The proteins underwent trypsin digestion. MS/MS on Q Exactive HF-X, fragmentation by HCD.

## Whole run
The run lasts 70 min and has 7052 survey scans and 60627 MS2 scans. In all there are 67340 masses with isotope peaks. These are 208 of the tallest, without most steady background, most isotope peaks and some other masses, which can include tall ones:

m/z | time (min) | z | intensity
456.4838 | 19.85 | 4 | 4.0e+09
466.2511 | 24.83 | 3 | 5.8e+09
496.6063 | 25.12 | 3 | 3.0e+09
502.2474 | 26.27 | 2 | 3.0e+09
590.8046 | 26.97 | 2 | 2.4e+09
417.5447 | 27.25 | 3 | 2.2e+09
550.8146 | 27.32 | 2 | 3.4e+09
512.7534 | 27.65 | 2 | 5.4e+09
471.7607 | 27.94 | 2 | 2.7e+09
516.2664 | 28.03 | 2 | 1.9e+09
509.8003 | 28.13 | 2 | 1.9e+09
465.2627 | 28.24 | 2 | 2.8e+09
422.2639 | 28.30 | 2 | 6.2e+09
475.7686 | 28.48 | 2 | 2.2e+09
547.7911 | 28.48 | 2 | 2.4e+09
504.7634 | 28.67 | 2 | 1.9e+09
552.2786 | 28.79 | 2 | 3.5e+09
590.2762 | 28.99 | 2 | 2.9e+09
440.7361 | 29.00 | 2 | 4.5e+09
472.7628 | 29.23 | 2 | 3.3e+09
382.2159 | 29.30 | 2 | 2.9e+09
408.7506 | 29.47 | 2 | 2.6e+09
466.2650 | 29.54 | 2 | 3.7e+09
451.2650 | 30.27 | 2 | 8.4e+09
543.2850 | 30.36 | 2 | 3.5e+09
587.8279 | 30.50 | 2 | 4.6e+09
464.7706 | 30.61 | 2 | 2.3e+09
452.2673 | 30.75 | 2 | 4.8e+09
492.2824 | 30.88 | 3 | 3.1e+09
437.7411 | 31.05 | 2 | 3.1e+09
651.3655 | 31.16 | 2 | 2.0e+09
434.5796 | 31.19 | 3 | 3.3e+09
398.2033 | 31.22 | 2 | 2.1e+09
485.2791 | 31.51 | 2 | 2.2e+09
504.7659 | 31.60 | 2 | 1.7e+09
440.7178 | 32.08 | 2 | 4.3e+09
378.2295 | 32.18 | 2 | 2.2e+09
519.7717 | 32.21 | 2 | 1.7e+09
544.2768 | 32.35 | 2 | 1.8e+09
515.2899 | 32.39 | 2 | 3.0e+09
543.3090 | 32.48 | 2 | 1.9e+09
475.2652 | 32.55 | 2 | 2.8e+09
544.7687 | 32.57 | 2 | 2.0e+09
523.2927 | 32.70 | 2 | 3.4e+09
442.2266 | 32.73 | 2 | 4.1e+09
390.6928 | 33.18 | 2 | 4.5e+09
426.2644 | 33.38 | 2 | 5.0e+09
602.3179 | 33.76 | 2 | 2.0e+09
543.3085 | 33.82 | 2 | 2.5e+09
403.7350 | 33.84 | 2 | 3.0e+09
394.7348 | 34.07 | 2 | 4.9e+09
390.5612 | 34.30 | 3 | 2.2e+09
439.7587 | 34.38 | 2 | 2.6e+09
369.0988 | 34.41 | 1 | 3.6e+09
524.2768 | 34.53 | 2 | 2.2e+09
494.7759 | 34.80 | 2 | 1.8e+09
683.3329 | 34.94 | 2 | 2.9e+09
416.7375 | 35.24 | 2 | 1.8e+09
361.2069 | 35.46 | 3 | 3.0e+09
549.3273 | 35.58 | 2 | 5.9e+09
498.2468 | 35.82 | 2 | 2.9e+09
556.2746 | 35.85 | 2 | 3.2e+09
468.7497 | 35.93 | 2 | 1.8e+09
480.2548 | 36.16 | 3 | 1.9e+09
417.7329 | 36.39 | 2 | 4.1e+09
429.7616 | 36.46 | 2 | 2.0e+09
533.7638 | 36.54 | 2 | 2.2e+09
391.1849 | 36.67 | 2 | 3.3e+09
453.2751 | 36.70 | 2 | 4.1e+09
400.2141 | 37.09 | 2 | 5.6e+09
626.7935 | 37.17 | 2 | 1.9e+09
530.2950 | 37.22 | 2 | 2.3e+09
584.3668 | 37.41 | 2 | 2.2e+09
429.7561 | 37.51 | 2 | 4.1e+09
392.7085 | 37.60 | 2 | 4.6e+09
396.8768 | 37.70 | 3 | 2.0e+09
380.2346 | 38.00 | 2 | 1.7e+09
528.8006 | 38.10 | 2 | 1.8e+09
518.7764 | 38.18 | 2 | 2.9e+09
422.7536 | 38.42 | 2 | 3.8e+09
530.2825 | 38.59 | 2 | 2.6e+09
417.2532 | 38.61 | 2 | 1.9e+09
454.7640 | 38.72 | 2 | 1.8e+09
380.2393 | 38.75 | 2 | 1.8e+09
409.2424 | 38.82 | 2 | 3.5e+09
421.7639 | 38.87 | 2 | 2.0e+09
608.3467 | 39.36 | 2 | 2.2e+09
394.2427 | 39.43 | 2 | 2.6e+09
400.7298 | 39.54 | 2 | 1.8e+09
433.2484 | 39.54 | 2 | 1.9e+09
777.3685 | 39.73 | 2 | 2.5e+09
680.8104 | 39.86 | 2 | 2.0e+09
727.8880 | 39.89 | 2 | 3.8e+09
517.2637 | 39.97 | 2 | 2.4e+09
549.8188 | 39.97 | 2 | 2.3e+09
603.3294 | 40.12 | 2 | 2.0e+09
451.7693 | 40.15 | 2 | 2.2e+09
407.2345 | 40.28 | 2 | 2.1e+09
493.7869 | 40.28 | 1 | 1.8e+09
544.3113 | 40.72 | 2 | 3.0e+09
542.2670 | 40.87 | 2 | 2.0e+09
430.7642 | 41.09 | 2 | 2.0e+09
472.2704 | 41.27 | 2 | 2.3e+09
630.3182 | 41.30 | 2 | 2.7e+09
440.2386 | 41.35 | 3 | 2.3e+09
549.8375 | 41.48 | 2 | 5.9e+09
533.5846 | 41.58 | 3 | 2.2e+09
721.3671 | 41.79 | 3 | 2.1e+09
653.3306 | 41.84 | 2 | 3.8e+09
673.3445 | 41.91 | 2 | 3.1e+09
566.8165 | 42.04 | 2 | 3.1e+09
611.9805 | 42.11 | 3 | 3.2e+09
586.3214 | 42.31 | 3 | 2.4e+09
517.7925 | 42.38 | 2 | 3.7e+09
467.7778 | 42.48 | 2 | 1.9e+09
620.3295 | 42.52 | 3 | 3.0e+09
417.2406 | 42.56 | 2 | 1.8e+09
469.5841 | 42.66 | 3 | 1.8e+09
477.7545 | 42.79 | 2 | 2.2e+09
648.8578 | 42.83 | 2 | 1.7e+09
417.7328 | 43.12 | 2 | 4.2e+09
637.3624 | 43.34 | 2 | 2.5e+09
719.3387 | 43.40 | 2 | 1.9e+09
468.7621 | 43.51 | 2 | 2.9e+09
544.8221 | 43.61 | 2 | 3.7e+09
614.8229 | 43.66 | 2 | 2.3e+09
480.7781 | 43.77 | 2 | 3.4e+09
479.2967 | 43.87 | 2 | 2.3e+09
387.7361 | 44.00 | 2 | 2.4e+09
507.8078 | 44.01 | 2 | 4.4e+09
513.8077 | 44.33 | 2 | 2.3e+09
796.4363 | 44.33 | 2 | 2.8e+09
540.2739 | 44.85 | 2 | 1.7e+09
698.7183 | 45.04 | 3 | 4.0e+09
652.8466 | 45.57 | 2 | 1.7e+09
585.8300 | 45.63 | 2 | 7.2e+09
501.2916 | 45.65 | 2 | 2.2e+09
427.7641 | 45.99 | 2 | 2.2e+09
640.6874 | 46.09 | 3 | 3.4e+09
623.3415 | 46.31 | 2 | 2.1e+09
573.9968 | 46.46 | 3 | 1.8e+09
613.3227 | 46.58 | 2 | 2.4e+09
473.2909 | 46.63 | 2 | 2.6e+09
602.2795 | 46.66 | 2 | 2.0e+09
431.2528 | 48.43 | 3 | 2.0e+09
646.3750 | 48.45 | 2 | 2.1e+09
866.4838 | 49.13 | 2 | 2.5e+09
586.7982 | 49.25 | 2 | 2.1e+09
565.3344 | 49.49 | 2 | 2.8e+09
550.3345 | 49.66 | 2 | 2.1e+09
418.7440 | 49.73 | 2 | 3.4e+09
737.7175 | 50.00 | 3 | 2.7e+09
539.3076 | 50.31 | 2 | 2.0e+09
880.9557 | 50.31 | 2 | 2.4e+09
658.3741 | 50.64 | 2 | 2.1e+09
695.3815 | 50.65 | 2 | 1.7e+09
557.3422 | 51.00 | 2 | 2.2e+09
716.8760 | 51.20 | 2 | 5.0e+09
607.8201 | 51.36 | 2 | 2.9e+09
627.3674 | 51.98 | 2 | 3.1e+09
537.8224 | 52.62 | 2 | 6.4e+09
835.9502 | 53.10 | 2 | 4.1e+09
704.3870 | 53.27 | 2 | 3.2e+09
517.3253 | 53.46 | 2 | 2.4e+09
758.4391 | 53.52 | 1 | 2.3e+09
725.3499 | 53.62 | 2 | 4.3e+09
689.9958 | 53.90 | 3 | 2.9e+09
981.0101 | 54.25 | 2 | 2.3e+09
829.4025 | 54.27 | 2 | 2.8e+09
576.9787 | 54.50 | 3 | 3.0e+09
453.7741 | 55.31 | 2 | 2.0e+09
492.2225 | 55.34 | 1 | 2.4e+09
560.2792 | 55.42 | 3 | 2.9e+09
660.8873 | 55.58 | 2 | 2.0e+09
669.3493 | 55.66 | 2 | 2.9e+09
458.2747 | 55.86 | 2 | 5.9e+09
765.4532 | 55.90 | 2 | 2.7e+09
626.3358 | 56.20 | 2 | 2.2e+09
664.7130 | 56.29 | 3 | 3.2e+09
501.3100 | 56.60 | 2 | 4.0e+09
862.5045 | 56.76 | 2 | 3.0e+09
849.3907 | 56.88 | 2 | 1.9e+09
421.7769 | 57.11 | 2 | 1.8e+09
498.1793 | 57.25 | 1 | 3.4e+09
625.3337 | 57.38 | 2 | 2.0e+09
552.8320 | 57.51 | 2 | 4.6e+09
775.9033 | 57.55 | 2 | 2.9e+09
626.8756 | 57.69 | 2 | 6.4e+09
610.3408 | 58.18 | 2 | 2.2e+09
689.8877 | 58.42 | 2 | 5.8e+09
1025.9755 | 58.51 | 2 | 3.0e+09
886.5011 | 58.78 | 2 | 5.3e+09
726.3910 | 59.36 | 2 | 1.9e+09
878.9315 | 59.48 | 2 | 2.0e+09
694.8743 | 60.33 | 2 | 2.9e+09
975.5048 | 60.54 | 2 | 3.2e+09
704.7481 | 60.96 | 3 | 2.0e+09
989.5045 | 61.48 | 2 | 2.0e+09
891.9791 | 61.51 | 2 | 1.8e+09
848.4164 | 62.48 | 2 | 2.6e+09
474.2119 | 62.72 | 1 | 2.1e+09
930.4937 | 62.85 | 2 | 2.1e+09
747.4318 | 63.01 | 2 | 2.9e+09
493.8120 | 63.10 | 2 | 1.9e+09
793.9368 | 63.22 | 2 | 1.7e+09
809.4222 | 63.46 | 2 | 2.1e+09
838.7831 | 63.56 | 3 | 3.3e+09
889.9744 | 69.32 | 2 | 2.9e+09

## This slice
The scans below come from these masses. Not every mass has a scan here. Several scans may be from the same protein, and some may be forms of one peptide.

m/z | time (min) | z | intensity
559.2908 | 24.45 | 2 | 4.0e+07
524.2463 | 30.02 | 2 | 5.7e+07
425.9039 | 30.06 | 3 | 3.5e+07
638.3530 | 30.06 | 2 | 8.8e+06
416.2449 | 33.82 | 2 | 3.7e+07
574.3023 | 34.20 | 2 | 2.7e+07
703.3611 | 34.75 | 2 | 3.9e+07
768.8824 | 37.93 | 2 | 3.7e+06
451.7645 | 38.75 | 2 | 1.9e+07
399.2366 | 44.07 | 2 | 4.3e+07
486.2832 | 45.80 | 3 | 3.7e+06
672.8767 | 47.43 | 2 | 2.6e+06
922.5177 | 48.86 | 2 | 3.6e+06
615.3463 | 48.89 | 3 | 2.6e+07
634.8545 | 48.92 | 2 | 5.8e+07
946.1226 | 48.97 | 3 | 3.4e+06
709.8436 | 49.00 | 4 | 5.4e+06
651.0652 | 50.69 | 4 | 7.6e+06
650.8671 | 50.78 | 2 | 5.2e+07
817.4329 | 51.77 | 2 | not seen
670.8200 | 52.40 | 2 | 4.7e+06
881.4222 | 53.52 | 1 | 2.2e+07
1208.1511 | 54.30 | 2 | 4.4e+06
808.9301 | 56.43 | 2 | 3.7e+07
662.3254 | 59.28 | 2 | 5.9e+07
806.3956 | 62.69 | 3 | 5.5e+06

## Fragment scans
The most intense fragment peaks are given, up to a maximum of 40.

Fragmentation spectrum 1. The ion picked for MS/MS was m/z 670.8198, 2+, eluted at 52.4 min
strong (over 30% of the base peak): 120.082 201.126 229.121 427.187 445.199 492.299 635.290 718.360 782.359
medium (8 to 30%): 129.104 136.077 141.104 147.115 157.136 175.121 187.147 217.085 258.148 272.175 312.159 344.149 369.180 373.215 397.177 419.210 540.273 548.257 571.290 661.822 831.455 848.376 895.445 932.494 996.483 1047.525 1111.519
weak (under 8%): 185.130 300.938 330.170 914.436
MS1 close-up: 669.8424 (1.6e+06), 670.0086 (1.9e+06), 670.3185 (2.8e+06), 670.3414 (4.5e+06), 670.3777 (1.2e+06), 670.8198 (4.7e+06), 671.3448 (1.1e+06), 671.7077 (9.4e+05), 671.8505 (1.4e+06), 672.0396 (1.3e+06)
Assignment: DIDTLFSEM[Oxidation]PR as its M+1 isotope (high)
From: P-type Ca(2+) transporter (KII88_09400, A0AB35G163)
Peak labels: Imm-F 120.082; y1 175.121; a2 201.126; int(DT) 217.085; b2 229.121; y2 272.175; int(IDT-H2O) 312.159; int(IDT) 330.170; b3 344.149; y3 419.210; b4-H2O 427.187; b4 445.199; b5-H2O 540.273; y4 548.257; y5-CH4SO 571.290; y5 635.290; y6-CH4SO 718.360; y6 782.359; y7 895.445; y8-CH4SO 932.494; y9-CH4SO 1047.525; y9 1111.519

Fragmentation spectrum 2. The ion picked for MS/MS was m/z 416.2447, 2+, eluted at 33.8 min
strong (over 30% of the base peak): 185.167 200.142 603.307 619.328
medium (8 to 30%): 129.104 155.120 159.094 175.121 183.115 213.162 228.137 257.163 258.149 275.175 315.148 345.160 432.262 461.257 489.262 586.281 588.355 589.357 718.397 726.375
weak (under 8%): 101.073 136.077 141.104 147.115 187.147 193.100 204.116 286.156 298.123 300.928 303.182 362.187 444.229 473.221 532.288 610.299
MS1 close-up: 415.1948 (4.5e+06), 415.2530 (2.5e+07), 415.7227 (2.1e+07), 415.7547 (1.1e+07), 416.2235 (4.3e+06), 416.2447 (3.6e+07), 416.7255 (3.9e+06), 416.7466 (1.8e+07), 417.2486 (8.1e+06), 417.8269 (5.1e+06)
Assignment: IVSAWQK (high)
From: P-type Ca(2+) transporter (KII88_09400, A0AB35G163)
Peak labels: Imm-Q 101.073; y1-H2O 129.104; y1 147.115; Imm-W 159.094; a2 185.167; b2 213.162; y2-H2O 257.163; y2-NH3 258.149; y2 275.175; int(WQ) 315.148; int(SAW) 345.160; y3-NH3 444.229; y3 461.257; int(SAWQ) 473.221; y5 619.328; y6 718.397

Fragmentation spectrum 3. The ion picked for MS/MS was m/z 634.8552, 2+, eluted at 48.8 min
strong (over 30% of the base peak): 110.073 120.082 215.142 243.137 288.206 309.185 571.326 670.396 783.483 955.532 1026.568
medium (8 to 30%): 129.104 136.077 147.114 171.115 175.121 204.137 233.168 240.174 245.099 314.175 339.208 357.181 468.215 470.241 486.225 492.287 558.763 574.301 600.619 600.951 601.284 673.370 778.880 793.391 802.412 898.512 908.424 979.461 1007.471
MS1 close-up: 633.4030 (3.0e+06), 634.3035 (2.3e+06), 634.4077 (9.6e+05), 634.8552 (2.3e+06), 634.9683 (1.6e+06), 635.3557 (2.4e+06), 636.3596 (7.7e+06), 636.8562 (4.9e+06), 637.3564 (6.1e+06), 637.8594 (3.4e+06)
Assignment: LEAGDIVPADIR (high)
From: P-type Ca(2+) transporter (KII88_09400, A0AB35G163)
Peak labels: y1 175.121; a2 215.142; b2 243.137; y2 288.206; b3 314.175; int(AGDI) 357.181; b5-H2O 468.215; b5 486.225; y5 571.326; y6 670.396; y7 783.483; y8 898.512; y9 955.532; y10 1026.568

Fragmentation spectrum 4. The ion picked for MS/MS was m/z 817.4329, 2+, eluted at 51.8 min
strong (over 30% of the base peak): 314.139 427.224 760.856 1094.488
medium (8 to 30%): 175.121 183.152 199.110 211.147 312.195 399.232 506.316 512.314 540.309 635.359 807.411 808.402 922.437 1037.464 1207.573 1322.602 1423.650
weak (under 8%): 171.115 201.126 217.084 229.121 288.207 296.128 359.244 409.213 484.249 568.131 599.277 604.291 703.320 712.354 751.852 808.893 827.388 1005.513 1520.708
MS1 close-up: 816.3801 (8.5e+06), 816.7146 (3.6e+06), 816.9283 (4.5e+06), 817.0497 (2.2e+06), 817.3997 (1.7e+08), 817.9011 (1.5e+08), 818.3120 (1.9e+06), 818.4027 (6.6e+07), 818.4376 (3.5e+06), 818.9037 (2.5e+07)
Assignment: not identified

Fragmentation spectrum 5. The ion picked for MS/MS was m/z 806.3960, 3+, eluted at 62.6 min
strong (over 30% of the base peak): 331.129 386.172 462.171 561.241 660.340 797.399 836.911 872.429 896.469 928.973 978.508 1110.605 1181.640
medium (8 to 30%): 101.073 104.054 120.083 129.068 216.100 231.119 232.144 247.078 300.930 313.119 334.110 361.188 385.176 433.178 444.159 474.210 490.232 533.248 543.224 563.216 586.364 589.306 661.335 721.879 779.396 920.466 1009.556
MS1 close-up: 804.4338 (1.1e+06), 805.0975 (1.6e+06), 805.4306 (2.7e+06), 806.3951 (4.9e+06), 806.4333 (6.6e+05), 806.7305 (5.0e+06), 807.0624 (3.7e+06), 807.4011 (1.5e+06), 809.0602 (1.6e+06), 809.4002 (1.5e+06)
Assignment: GASDMVLADDNFATIVHAVEEGR (high)
From: P-type Ca(2+) transporter (KII88_09400, A0AB35G163)
Peak labels: a2 101.073; Imm-M 104.054; Imm-F 120.083; b2 129.068; b3 216.100; int(MV) 231.119; y2 232.144; int(DM) 247.078; b4-H2O 313.119; b4 331.129; int(SDM) 334.110; y3 361.188; int(SDMV) 433.178; b5-H2O 444.159; b5 462.171; y4 490.232; a6 533.248; b6 561.241; y5 589.306; y6 660.340; y13²⁺ 721.879; y14²⁺ 779.396; y7 797.399; y15²⁺ 836.911; y16²⁺ 872.429; y8 896.469; y17-NH3²⁺ 920.466; y17²⁺ 928.973; y18²⁺ 978.508; y9 1009.556; y10 1110.605; y11 1181.640

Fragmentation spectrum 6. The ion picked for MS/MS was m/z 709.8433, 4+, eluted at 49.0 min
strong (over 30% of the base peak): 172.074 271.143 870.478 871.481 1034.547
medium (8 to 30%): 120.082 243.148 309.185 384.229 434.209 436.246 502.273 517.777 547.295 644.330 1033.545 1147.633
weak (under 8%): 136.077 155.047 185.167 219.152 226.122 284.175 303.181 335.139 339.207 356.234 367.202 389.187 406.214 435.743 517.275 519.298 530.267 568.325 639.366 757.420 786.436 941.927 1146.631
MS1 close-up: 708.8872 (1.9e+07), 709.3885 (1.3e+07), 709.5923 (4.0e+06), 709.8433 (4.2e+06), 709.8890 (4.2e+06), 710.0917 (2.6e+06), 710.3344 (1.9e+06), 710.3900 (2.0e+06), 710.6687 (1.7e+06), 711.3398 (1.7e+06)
Assignment: DKETAVISGSDLDNMTENEFAANVHK as its M+1 isotope (low)
From: P-type Ca(2+) transporter (KII88_09400, A0AB35G163), if the peptide is right
Peak labels: Imm-F 120.082; b2-H2O 226.122; y2 284.175; y5 568.325; y6 639.366; b6 644.330; b7 757.420; y7 786.436

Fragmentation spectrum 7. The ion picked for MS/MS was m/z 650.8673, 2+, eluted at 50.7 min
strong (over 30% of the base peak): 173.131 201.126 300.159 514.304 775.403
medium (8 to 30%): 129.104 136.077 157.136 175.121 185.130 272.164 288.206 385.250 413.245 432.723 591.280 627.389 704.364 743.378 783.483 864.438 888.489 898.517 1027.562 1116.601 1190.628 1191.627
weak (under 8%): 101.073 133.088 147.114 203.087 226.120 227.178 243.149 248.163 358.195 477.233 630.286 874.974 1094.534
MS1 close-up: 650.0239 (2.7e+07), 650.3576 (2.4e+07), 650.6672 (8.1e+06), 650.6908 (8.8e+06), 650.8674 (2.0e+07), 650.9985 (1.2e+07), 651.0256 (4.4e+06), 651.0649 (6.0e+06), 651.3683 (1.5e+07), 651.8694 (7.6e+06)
Assignment: LADILALNNDTK (high)
From: P-type Ca(2+) transporter (KII88_09400, A0AB35G163)
Peak labels: y1-H2O 129.104; y1 147.114; a2 157.136; b2 185.130; y2 248.163; a3 272.164; b3 300.159; a4 385.250; b4 413.245; y4 477.233; y5 591.280; y6 704.364; y7 775.403; y8 888.489; y10 1116.601

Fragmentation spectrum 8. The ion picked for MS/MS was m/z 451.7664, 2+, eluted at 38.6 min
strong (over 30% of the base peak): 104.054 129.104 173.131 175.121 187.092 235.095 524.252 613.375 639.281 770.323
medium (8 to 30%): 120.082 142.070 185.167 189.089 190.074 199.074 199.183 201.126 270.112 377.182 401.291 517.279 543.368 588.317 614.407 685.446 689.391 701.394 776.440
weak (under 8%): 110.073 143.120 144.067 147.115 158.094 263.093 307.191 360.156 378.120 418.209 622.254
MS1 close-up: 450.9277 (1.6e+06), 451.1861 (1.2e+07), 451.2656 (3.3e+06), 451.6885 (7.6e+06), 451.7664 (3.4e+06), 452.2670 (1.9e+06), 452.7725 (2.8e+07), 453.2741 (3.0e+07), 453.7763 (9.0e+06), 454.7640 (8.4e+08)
Assignment: DTAAAIAIR as its M+1 isotope (medium)
From: P-type Ca(2+) transporter (KII88_09400, A0AB35G163), if the peptide is right
Peak labels: y1-NH3 158.094; y1 175.121; a2 189.089; b2-H2O 199.074; b3-H2O 270.112; y5 543.368; y6 614.407; y7 685.446

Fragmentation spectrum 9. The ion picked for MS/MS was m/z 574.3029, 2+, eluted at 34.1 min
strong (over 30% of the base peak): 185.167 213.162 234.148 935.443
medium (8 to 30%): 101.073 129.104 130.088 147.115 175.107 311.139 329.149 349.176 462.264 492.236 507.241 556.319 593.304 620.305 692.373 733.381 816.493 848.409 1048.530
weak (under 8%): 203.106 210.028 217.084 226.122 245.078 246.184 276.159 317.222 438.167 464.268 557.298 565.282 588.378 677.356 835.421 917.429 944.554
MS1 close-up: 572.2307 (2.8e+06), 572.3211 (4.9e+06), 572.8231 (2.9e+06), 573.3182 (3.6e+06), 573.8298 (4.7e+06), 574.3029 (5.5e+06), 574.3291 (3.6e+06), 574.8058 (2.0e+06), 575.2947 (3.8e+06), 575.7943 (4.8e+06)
Assignment: VLSDLQTDEK (high)
From: P-type Ca(2+) transporter (KII88_09400, A0AB35G163)
Peak labels: Imm-Q 101.073; y1-H2O 129.104; y1-NH3 130.088; y1 147.115; a2 185.167; b2 213.162; int(TD) 217.084; int(DE) 245.078; y2 276.159; y4 492.236; y6 733.381; y7 848.409; y8-H2O 917.429; y8 935.443; y9 1048.530

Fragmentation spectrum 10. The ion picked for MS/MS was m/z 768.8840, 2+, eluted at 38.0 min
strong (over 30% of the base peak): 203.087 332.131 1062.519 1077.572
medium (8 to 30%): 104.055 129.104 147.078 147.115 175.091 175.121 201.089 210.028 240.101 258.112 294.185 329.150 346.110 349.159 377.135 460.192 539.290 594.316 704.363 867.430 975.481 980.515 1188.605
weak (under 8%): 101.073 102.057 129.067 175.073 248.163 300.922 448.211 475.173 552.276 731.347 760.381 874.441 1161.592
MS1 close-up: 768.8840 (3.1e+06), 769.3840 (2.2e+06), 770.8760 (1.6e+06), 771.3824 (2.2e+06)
Assignment: MAEQPLYNQDVTK (high)
From: P-type Ca(2+) transporter (KII88_09400, A0AB35G163)
Peak labels: Imm-Q 101.073; Imm-E 102.057; Imm-M 104.055; y1-H2O 129.104; y1 147.115; a2 175.091; int(AE) 201.089; b2 203.087; int(EQ-H2O) 240.101; y2 248.163; int(EQ) 258.112; int(AEQ) 329.150; b3 332.131; b4 460.192; y9²⁺ 539.290; y10-H2O²⁺ 594.316; y6 704.363; int(PLYNQD) 731.347; y7 867.430; y8 980.515; y9 1077.572; y10-NH3 1188.605
Looks chimeric with: SSSDVSTNDELEVR/2 at m/z 769.36, with b2 175.073; y1 175.121; b4 377.135; y7 874.441; y8 975.481; y9 1062.519; y10 1161.592

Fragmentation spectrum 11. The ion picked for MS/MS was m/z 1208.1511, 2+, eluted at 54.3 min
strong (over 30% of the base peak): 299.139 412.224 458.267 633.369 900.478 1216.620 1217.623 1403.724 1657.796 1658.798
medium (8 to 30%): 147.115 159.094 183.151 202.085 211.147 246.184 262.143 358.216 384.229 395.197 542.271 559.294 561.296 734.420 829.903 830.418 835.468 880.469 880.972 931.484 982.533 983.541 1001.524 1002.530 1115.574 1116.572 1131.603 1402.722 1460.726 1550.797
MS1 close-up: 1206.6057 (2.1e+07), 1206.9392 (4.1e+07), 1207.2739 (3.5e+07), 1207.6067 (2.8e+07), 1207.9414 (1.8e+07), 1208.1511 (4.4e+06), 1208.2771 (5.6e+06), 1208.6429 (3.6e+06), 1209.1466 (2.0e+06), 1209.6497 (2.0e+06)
Assignment: IIESASLQIEEASLTGESVPVDK (fairly high)
From: P-type Ca(2+) transporter (KII88_09400, A0AB35G163)
Peak labels: y1 147.115; y2 262.143; y4 458.267; y9 931.484; y11 1131.603; y14 1460.726

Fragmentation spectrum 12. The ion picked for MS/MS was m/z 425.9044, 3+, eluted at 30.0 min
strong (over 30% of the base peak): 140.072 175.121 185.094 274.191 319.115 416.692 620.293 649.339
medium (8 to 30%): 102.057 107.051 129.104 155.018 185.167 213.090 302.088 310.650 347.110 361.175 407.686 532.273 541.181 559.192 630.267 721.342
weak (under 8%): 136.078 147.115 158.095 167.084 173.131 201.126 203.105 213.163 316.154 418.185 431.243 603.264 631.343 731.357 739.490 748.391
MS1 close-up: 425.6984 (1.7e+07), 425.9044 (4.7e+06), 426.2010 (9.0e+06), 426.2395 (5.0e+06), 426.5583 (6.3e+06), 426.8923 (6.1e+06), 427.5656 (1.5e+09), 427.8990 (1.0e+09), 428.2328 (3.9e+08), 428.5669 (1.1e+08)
Assignment: VLSDLQTDEKK (fairly high)
From: P-type Ca(2+) transporter (KII88_09400, A0AB35G163)
Peak labels: Imm-E 102.057; y1-H2O 129.104; y1 147.115; a2 185.167; b2 213.163; y7²⁺ 431.243; y9²⁺ 532.273; y6 748.391

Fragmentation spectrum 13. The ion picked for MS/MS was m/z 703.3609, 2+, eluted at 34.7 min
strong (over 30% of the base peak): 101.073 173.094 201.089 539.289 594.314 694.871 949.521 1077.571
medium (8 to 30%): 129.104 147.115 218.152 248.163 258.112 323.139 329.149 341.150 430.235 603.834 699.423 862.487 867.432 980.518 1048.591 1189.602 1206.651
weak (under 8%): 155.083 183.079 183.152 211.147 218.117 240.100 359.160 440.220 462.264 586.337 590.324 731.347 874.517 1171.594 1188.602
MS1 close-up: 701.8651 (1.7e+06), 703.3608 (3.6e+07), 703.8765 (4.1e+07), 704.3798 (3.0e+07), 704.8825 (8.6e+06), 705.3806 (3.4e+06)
Compared with scan 10, the neutral mass is about 131.05 Da lighter. Recurring here: that scan's y1, y2, y7, y8 and y9. Moved by the same mass: scan 10's b3 to 201.089 (b2 here), b4 to 329.149 (b3 here).
Assignment: AEQPLYNQDVTK (high)
From: P-type Ca(2+) transporter (KII88_09400, A0AB35G163)
Peak labels: Imm-Q 101.073; y1-H2O 129.104; y1 147.115; a2 173.094; b2-H2O 183.079; int(PL-CO) 183.152; b2 201.089; int(PL) 211.147; y2 248.163; b3 329.149; y4 462.264; b5 539.289; y5 590.324; y10-H2O²⁺ 594.314; int(PLYNQD) 731.347; y7 867.432; y8 980.518; y9 1077.571; y10-NH3 1188.602
Looks chimeric with: EAGTVSYLRPDAK/2 at m/z 703.88, with y2 218.152; b3 258.112; b4 359.160; y4 430.235; y5 586.337; y6 699.423; y7 862.487; y8 949.521; y9 1048.591; b11 1189.602

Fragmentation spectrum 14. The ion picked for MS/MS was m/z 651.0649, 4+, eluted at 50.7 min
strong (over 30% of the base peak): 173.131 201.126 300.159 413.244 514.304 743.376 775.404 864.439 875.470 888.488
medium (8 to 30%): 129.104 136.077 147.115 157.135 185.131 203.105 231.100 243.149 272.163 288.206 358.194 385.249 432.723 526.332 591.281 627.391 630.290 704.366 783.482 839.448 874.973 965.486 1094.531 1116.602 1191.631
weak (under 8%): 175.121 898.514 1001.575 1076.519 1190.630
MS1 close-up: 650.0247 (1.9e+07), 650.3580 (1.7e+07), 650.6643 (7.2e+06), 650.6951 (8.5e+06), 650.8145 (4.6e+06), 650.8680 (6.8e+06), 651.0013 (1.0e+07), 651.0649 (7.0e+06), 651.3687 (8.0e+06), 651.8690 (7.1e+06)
Assignment: unknown

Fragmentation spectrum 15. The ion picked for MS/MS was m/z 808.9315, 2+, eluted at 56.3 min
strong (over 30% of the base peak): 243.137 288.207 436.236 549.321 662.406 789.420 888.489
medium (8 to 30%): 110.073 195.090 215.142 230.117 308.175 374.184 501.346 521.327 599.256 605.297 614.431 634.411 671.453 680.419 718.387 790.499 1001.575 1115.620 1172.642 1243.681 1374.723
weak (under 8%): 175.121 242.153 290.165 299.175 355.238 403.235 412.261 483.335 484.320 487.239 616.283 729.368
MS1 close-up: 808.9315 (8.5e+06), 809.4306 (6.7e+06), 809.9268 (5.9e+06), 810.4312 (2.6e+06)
Assignment: IEMAGNIVALSDDIR (high)
From: P-type Ca(2+) transporter (KII88_09400, A0AB35G163)
Peak labels: y1 175.121; a2 215.142; b2 243.137; y2 288.207; y3 403.235; y8-NH3²⁺ 436.236; b6-NH3 599.256; y5 605.297; b6 616.283; y6 718.387; b7 729.368; y7 789.420; y8 888.489; y9 1001.575; y10 1115.620; y11 1172.642; y12 1243.681; y13 1374.723

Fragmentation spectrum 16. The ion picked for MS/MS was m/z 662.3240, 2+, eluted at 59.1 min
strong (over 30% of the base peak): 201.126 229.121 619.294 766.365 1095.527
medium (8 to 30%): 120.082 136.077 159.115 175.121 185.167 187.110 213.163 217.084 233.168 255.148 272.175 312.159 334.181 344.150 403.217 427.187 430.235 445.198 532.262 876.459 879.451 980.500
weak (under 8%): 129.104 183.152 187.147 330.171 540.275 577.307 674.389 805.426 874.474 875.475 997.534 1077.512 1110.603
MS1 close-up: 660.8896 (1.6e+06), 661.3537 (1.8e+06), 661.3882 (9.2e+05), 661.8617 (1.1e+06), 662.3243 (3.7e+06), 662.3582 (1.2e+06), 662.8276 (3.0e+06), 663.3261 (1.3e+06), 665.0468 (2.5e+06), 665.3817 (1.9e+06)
Assignment: DIDTLFSEMPR (high)
From: P-type Ca(2+) transporter (KII88_09400, A0AB35G163)
Peak labels: Imm-F 120.082; y1 175.121; a2 201.126; int(DT) 217.084; b2 229.121; y2-NH3 255.148; y2 272.175; int(IDT-H2O) 312.159; int(IDT) 330.171; b3 344.150; y3 403.217; b4-H2O 427.187; b4 445.198; y4 532.262; b5-H2O 540.275; y5 619.294; y6 766.365; y7 879.451; y8 980.500; y9-H2O 1077.512; y9 1095.527

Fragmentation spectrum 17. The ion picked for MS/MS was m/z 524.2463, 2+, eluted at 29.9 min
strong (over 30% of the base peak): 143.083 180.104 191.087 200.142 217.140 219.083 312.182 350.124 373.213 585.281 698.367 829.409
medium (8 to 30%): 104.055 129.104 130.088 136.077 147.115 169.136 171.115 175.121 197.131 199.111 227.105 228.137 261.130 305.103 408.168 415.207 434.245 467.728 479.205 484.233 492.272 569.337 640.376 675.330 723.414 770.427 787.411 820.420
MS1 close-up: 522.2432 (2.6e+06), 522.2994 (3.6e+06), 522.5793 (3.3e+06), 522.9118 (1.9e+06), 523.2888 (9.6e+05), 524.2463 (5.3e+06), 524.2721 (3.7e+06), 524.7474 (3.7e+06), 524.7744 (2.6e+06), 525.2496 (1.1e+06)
Assignment: SMMITGDHR (high)
From: P-type Ca(2+) transporter (KII88_09400, A0AB35G163)
Peak labels: Imm-M 104.055; y1 175.121; a2 191.087; b2 219.083; y2 312.182; b3 350.124; y7²⁺ 415.207; y4 484.233; y5 585.281; y6 698.367; y7 829.409
Looks chimeric with: LM[Oxidation]M[Oxidation]APVPEK/2 at m/z 524.27, with y1 147.115; b2 261.130; y3 373.213; b3 408.168; b4 479.205; y5 569.337; y6 640.376; b6 675.330; y7 787.411

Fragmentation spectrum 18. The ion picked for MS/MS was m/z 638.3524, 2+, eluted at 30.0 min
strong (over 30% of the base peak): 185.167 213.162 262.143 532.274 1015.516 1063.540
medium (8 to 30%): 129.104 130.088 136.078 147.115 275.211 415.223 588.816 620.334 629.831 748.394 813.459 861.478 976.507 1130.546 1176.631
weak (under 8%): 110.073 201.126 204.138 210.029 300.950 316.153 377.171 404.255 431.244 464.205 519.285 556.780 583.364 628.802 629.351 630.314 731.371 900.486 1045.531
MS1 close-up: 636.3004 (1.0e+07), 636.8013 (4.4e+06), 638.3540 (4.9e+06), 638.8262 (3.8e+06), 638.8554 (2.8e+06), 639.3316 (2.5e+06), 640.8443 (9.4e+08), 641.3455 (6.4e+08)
Same neutral mass as scan 12, at another charge and at about the same time. The peaks in common include scan 12's b2, y1, y6, y7²⁺ and y9²⁺.
Assignment: VLSDLQTDEKK (high)
From: P-type Ca(2+) transporter (KII88_09400, A0AB35G163)
Peak labels: y1-H2O 129.104; y1-NH3 130.088; y1 147.115; a2 185.167; int(LS) 201.126; b2 213.162; y2 275.211; int(LSD) 316.153; y3 404.255; b4 415.223; y7²⁺ 431.244; y4 519.285; y9²⁺ 532.274; b10-NH3²⁺ 556.780; y10²⁺ 588.816; y5 620.334; precursor-H2O²⁺ 629.351; y6-NH3 731.371; y6 748.394; y7 861.478; y8 976.507; y9-H2O 1045.531; y9 1063.540; y10 1176.631

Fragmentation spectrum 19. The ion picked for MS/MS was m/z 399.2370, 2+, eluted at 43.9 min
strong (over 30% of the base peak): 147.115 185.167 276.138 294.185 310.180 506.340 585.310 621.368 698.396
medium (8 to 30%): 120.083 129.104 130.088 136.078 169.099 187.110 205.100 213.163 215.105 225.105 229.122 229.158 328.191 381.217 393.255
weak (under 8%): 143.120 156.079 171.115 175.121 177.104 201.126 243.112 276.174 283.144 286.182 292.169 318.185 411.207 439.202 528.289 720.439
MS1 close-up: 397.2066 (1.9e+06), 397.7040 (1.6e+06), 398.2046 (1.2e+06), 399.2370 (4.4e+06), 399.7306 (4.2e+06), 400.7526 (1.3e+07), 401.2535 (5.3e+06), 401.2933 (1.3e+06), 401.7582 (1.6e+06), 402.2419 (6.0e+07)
Assignment: VLGFAYK (high)
From: P-type Ca(2+) transporter (KII88_09400, A0AB35G163)
Peak labels: Imm-F 120.083; y1-H2O 129.104; y1-NH3 130.088; Imm-Y 136.078; int(LG-CO) 143.120; y1 147.115; int(LG) 171.115; int(GF-CO) 177.104; a2 185.167; int(GF) 205.100; b2 213.163; int(GFA) 276.138; y2-H2O 292.169; y2 310.180; int(LGF) 318.185; y3 381.217; int(GFAY) 439.202; y4 528.289; y5 585.310; y6 698.396

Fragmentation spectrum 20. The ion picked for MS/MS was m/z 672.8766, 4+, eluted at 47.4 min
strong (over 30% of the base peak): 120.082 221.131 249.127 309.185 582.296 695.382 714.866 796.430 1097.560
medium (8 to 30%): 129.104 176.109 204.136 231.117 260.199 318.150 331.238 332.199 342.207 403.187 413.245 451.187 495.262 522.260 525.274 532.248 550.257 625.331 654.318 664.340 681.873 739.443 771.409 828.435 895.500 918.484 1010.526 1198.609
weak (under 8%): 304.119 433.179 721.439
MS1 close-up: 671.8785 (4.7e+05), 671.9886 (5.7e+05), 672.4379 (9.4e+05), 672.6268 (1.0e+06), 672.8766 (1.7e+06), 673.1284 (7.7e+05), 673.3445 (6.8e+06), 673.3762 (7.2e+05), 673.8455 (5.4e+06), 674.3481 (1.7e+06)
Assignment: KLPAVETLGSTDIIGSDKTGTLTQNK as its M+1 isotope (low)
From: P-type Ca(2+) transporter (KII88_09400, A0AB35G163), if the peptide is right
Peak labels: y1-H2O 129.104; y12²⁺ 625.331; y13²⁺ 681.873; b7 739.443; y18²⁺ 918.484

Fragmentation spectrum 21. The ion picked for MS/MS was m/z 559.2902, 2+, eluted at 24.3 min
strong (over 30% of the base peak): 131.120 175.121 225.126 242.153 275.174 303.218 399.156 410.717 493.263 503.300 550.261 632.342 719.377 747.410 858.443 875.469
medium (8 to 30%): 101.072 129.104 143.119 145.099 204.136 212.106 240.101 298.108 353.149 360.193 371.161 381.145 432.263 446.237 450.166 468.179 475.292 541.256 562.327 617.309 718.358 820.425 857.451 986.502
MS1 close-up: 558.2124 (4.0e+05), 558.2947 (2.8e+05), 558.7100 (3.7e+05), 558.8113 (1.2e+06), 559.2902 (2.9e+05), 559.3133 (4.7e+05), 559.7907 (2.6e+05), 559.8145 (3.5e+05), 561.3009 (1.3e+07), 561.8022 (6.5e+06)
Assignment: GLTQTEANQR (fairly high)
From: P-type Ca(2+) transporter (KII88_09400, A0AB35G163)
Peak labels: Imm-Q 101.072; a2 143.119; y1 175.121; y5 617.309; y6 718.358

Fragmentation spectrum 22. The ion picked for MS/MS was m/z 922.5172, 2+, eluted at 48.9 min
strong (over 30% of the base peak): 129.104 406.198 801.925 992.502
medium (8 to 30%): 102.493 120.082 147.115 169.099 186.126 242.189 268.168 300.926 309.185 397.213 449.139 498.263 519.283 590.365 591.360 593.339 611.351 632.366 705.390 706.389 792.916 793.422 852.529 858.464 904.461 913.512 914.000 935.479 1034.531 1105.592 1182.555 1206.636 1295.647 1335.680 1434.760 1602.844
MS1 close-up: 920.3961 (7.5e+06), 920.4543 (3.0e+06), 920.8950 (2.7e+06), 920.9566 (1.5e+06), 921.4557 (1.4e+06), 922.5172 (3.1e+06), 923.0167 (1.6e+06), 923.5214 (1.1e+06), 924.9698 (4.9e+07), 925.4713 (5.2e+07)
Assignment: KLPAVETLGSTDIIGSDK (high)
From: P-type Ca(2+) transporter (KII88_09400, A0AB35G163)
Peak labels: y1-H2O 129.104; y1 147.115; int(PA) 169.099; b2 242.189; int(PAV) 268.168; int(PAVE) 397.213; y4 406.198; int(PAVET) 498.263; y5 519.283; int(PAVETL) 611.351; y6 632.366; y16-H2O²⁺ 792.916; y16-H2O²⁺ 13C 793.422; y16²⁺ 801.925; b8 852.529; y17²⁺ 858.464; precursor-H2O²⁺ 913.512; precursor-NH3²⁺ 914.000; y9 935.479; y10 992.502; y11 1105.592; y12 1206.636; y13 1335.680; y14 1434.760; y16 1602.844

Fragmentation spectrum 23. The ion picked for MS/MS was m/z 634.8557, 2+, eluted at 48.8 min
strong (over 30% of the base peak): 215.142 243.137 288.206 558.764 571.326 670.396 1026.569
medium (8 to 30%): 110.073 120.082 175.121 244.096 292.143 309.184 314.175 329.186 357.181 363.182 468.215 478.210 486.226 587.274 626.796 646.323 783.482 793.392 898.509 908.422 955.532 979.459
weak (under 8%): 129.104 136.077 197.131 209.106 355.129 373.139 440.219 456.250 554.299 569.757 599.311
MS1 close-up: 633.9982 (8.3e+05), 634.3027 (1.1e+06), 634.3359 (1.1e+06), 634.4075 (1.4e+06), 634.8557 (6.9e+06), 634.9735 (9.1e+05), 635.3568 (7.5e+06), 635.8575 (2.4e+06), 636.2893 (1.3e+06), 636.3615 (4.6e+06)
The same precursor as scan 3 and at about the same time. Recurring here: scan 3's y1, y2, y5, y6, y7, y8, y9 and y10.
Assignment: LEAGDIVPADIR (high)
From: P-type Ca(2+) transporter (KII88_09400, A0AB35G163)
Peak labels: y1 175.121; int(VP) 197.131; a2 215.142; b2 243.137; int(AGD) 244.096; y2 288.206; b3 314.175; int(AGDI) 357.181; int(EAGD) 373.139; b5-H2O 468.215; b5 486.226; y5-NH3 554.299; y5 571.326; b6 599.311; y6 670.396; y7 783.482; y8 898.509; y9 955.532; y10 1026.569

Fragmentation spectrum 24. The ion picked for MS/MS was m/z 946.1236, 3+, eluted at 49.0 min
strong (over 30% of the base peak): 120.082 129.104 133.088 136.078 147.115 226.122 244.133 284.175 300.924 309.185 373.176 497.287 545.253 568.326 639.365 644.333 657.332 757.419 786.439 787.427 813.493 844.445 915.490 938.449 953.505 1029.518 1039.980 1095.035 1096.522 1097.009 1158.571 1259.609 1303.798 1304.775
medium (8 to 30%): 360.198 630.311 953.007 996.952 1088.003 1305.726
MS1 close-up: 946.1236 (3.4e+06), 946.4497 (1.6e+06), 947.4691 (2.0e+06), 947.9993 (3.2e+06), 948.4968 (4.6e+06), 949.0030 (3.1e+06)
Assignment: DKETAVISGSDLDNMTENEFAANVHK as its M+1 isotope (fairly high)
From: P-type Ca(2+) transporter (KII88_09400, A0AB35G163)
Peak labels: Imm-F 120.082; y1-H2O 129.104; y1 147.115; b2-H2O 226.122; b2 244.133; y2 284.175; b3 373.176; y4 497.287; y5 568.326; y11²⁺ 630.311; y6 639.365; b6 644.333; b13-H2O²⁺ 657.332; b7 757.419; y7 786.439; b8 844.445; y8 915.490; y9 1029.518; y19²⁺ 1039.980; y20-NH3²⁺ 1088.003; y20²⁺ 1096.522; y10 1158.571; y11 1259.609

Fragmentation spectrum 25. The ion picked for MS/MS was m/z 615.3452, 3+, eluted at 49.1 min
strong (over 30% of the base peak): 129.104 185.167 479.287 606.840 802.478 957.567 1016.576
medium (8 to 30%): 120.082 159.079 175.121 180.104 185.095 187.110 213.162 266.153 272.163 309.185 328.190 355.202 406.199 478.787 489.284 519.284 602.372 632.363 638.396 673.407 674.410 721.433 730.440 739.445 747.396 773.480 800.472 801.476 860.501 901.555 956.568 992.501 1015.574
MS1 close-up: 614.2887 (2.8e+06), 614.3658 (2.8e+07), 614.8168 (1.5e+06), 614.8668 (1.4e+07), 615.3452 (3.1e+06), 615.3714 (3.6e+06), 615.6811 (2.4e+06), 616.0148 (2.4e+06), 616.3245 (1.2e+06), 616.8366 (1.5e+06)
The same neutral mass as scan 22, at another charge and at about the same time. The peaks in common include that scan's y4, y5, y6 and y10.
Assignment: KLPAVETLGSTDIIGSDK (fairly high)
From: P-type Ca(2+) transporter (KII88_09400, A0AB35G163)
Peak labels: y1-H2O 129.104; y4 406.199; y5 519.284; b12²⁺ 606.840; y6 632.363; b6 638.396; b7-H2O 721.433; b7 739.445; y7 747.396; y10 992.501
Looks chimeric with: TGIPSVALGVASR/2 at m/z 614.37, with b2 159.079; y1 175.121; b3 272.163; y5 489.284; y6 602.372; y7 673.407; y10 956.568

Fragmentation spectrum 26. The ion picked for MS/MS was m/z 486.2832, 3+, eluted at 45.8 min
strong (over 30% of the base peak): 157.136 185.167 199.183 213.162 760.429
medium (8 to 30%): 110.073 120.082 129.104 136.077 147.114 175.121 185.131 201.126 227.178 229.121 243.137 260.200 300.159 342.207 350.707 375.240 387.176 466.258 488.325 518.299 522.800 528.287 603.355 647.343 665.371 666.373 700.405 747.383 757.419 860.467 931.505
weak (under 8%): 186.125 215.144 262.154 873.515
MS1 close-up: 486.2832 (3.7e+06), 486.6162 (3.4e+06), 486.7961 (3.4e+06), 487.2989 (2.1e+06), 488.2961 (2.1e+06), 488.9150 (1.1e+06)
Against scan 7, the neutral mass is about 156.11 Da heavier. Recurring here: scan 7's b2 and b3. Moved by the same mass: scan 7's y5 to 747.383 (y6 here), y6 to 860.467 (y7 here), y7 to 931.505 (y8 here).
Assignment: LADILALNNDTKR (high)
From: P-type Ca(2+) transporter (KII88_09400, A0AB35G163)
Peak labels: a2 157.136; y1 175.121; b2 185.131; b3 300.159; int(DIL) 342.207; y8²⁺ 466.258; y9²⁺ 522.800; y6 747.383; y7 860.467; y8 931.505
Looks chimeric with: EKEILSGPDILSR/3 at m/z 486.28, with y2 262.154; y3 375.240; y4 488.325; y5 603.355; y6 700.405; b7 757.419

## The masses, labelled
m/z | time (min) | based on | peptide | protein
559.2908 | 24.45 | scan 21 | GLTQTEANQR | P-type Ca(2+) transporter (A0AB35G163)
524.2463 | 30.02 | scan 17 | SMMITGDHR | P-type Ca(2+) transporter (A0AB35G163)
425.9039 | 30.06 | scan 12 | VLSDLQTDEKK | P-type Ca(2+) transporter (A0AB35G163)
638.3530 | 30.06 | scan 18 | VLSDLQTDEKK | P-type Ca(2+) transporter (A0AB35G163)
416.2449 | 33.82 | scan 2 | IVSAWQK | P-type Ca(2+) transporter (A0AB35G163)
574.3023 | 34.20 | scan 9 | VLSDLQTDEK | P-type Ca(2+) transporter (A0AB35G163)
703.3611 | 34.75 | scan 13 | AEQPLYNQDVTK | P-type Ca(2+) transporter (A0AB35G163)
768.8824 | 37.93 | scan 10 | MAEQPLYNQDVTK | P-type Ca(2+) transporter (A0AB35G163)
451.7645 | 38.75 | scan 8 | DTAAAIAIR as its M+1 isotope (uncertain) | P-type Ca(2+) transporter (A0AB35G163), if the peptide is right
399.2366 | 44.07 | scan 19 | VLGFAYK | P-type Ca(2+) transporter (A0AB35G163)
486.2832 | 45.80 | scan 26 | LADILALNNDTKR | P-type Ca(2+) transporter (A0AB35G163)
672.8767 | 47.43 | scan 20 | KLPAVETLGSTDIIGSDKTGTLTQNK as its M+1 isotope (uncertain) | P-type Ca(2+) transporter (A0AB35G163), if the peptide is right
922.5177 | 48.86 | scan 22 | KLPAVETLGSTDIIGSDK | P-type Ca(2+) transporter (A0AB35G163)
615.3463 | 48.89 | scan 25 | KLPAVETLGSTDIIGSDK | P-type Ca(2+) transporter (A0AB35G163)
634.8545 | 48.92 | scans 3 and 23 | LEAGDIVPADIR | P-type Ca(2+) transporter (A0AB35G163)
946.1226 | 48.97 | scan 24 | DKETAVISGSDLDNMTENEFAANVHK as its M+1 isotope | P-type Ca(2+) transporter (A0AB35G163)
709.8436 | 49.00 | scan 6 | DKETAVISGSDLDNMTENEFAANVHK as its M+1 isotope (uncertain) | P-type Ca(2+) transporter (A0AB35G163), if the peptide is right
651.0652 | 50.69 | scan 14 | no label | -
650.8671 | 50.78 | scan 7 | LADILALNNDTK | P-type Ca(2+) transporter (A0AB35G163)
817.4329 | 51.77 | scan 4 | no label | -
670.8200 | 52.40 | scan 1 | DIDTLFSEM[Oxidation]PR as its M+1 isotope | P-type Ca(2+) transporter (A0AB35G163)
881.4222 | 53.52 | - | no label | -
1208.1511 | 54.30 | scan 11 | IIESASLQIEEASLTGESVPVDK | P-type Ca(2+) transporter (A0AB35G163)
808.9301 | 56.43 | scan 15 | IEMAGNIVALSDDIR | P-type Ca(2+) transporter (A0AB35G163)
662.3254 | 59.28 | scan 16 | DIDTLFSEMPR | P-type Ca(2+) transporter (A0AB35G163)
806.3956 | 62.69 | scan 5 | GASDMVLADDNFATIVHAVEEGR | P-type Ca(2+) transporter (A0AB35G163)

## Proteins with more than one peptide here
- Scans 1, 2, 3, 5, 7, 9, 10, 11, 12, 13, 15, 16, 17, 18, 19, 21, 22, 23, 24, 25 and 26: 17 peptides of P-type Ca(2+) transporter (KII88_09400, A0AB35G163). These scans cover residues 1-34, 143-177, 314-331, 367-379, 403-413, 454-468, 485-491, 539-547, 564-589, 604-610 and 647-669 of its 887 residues. Scans 6, 8 and 20 may belong here too.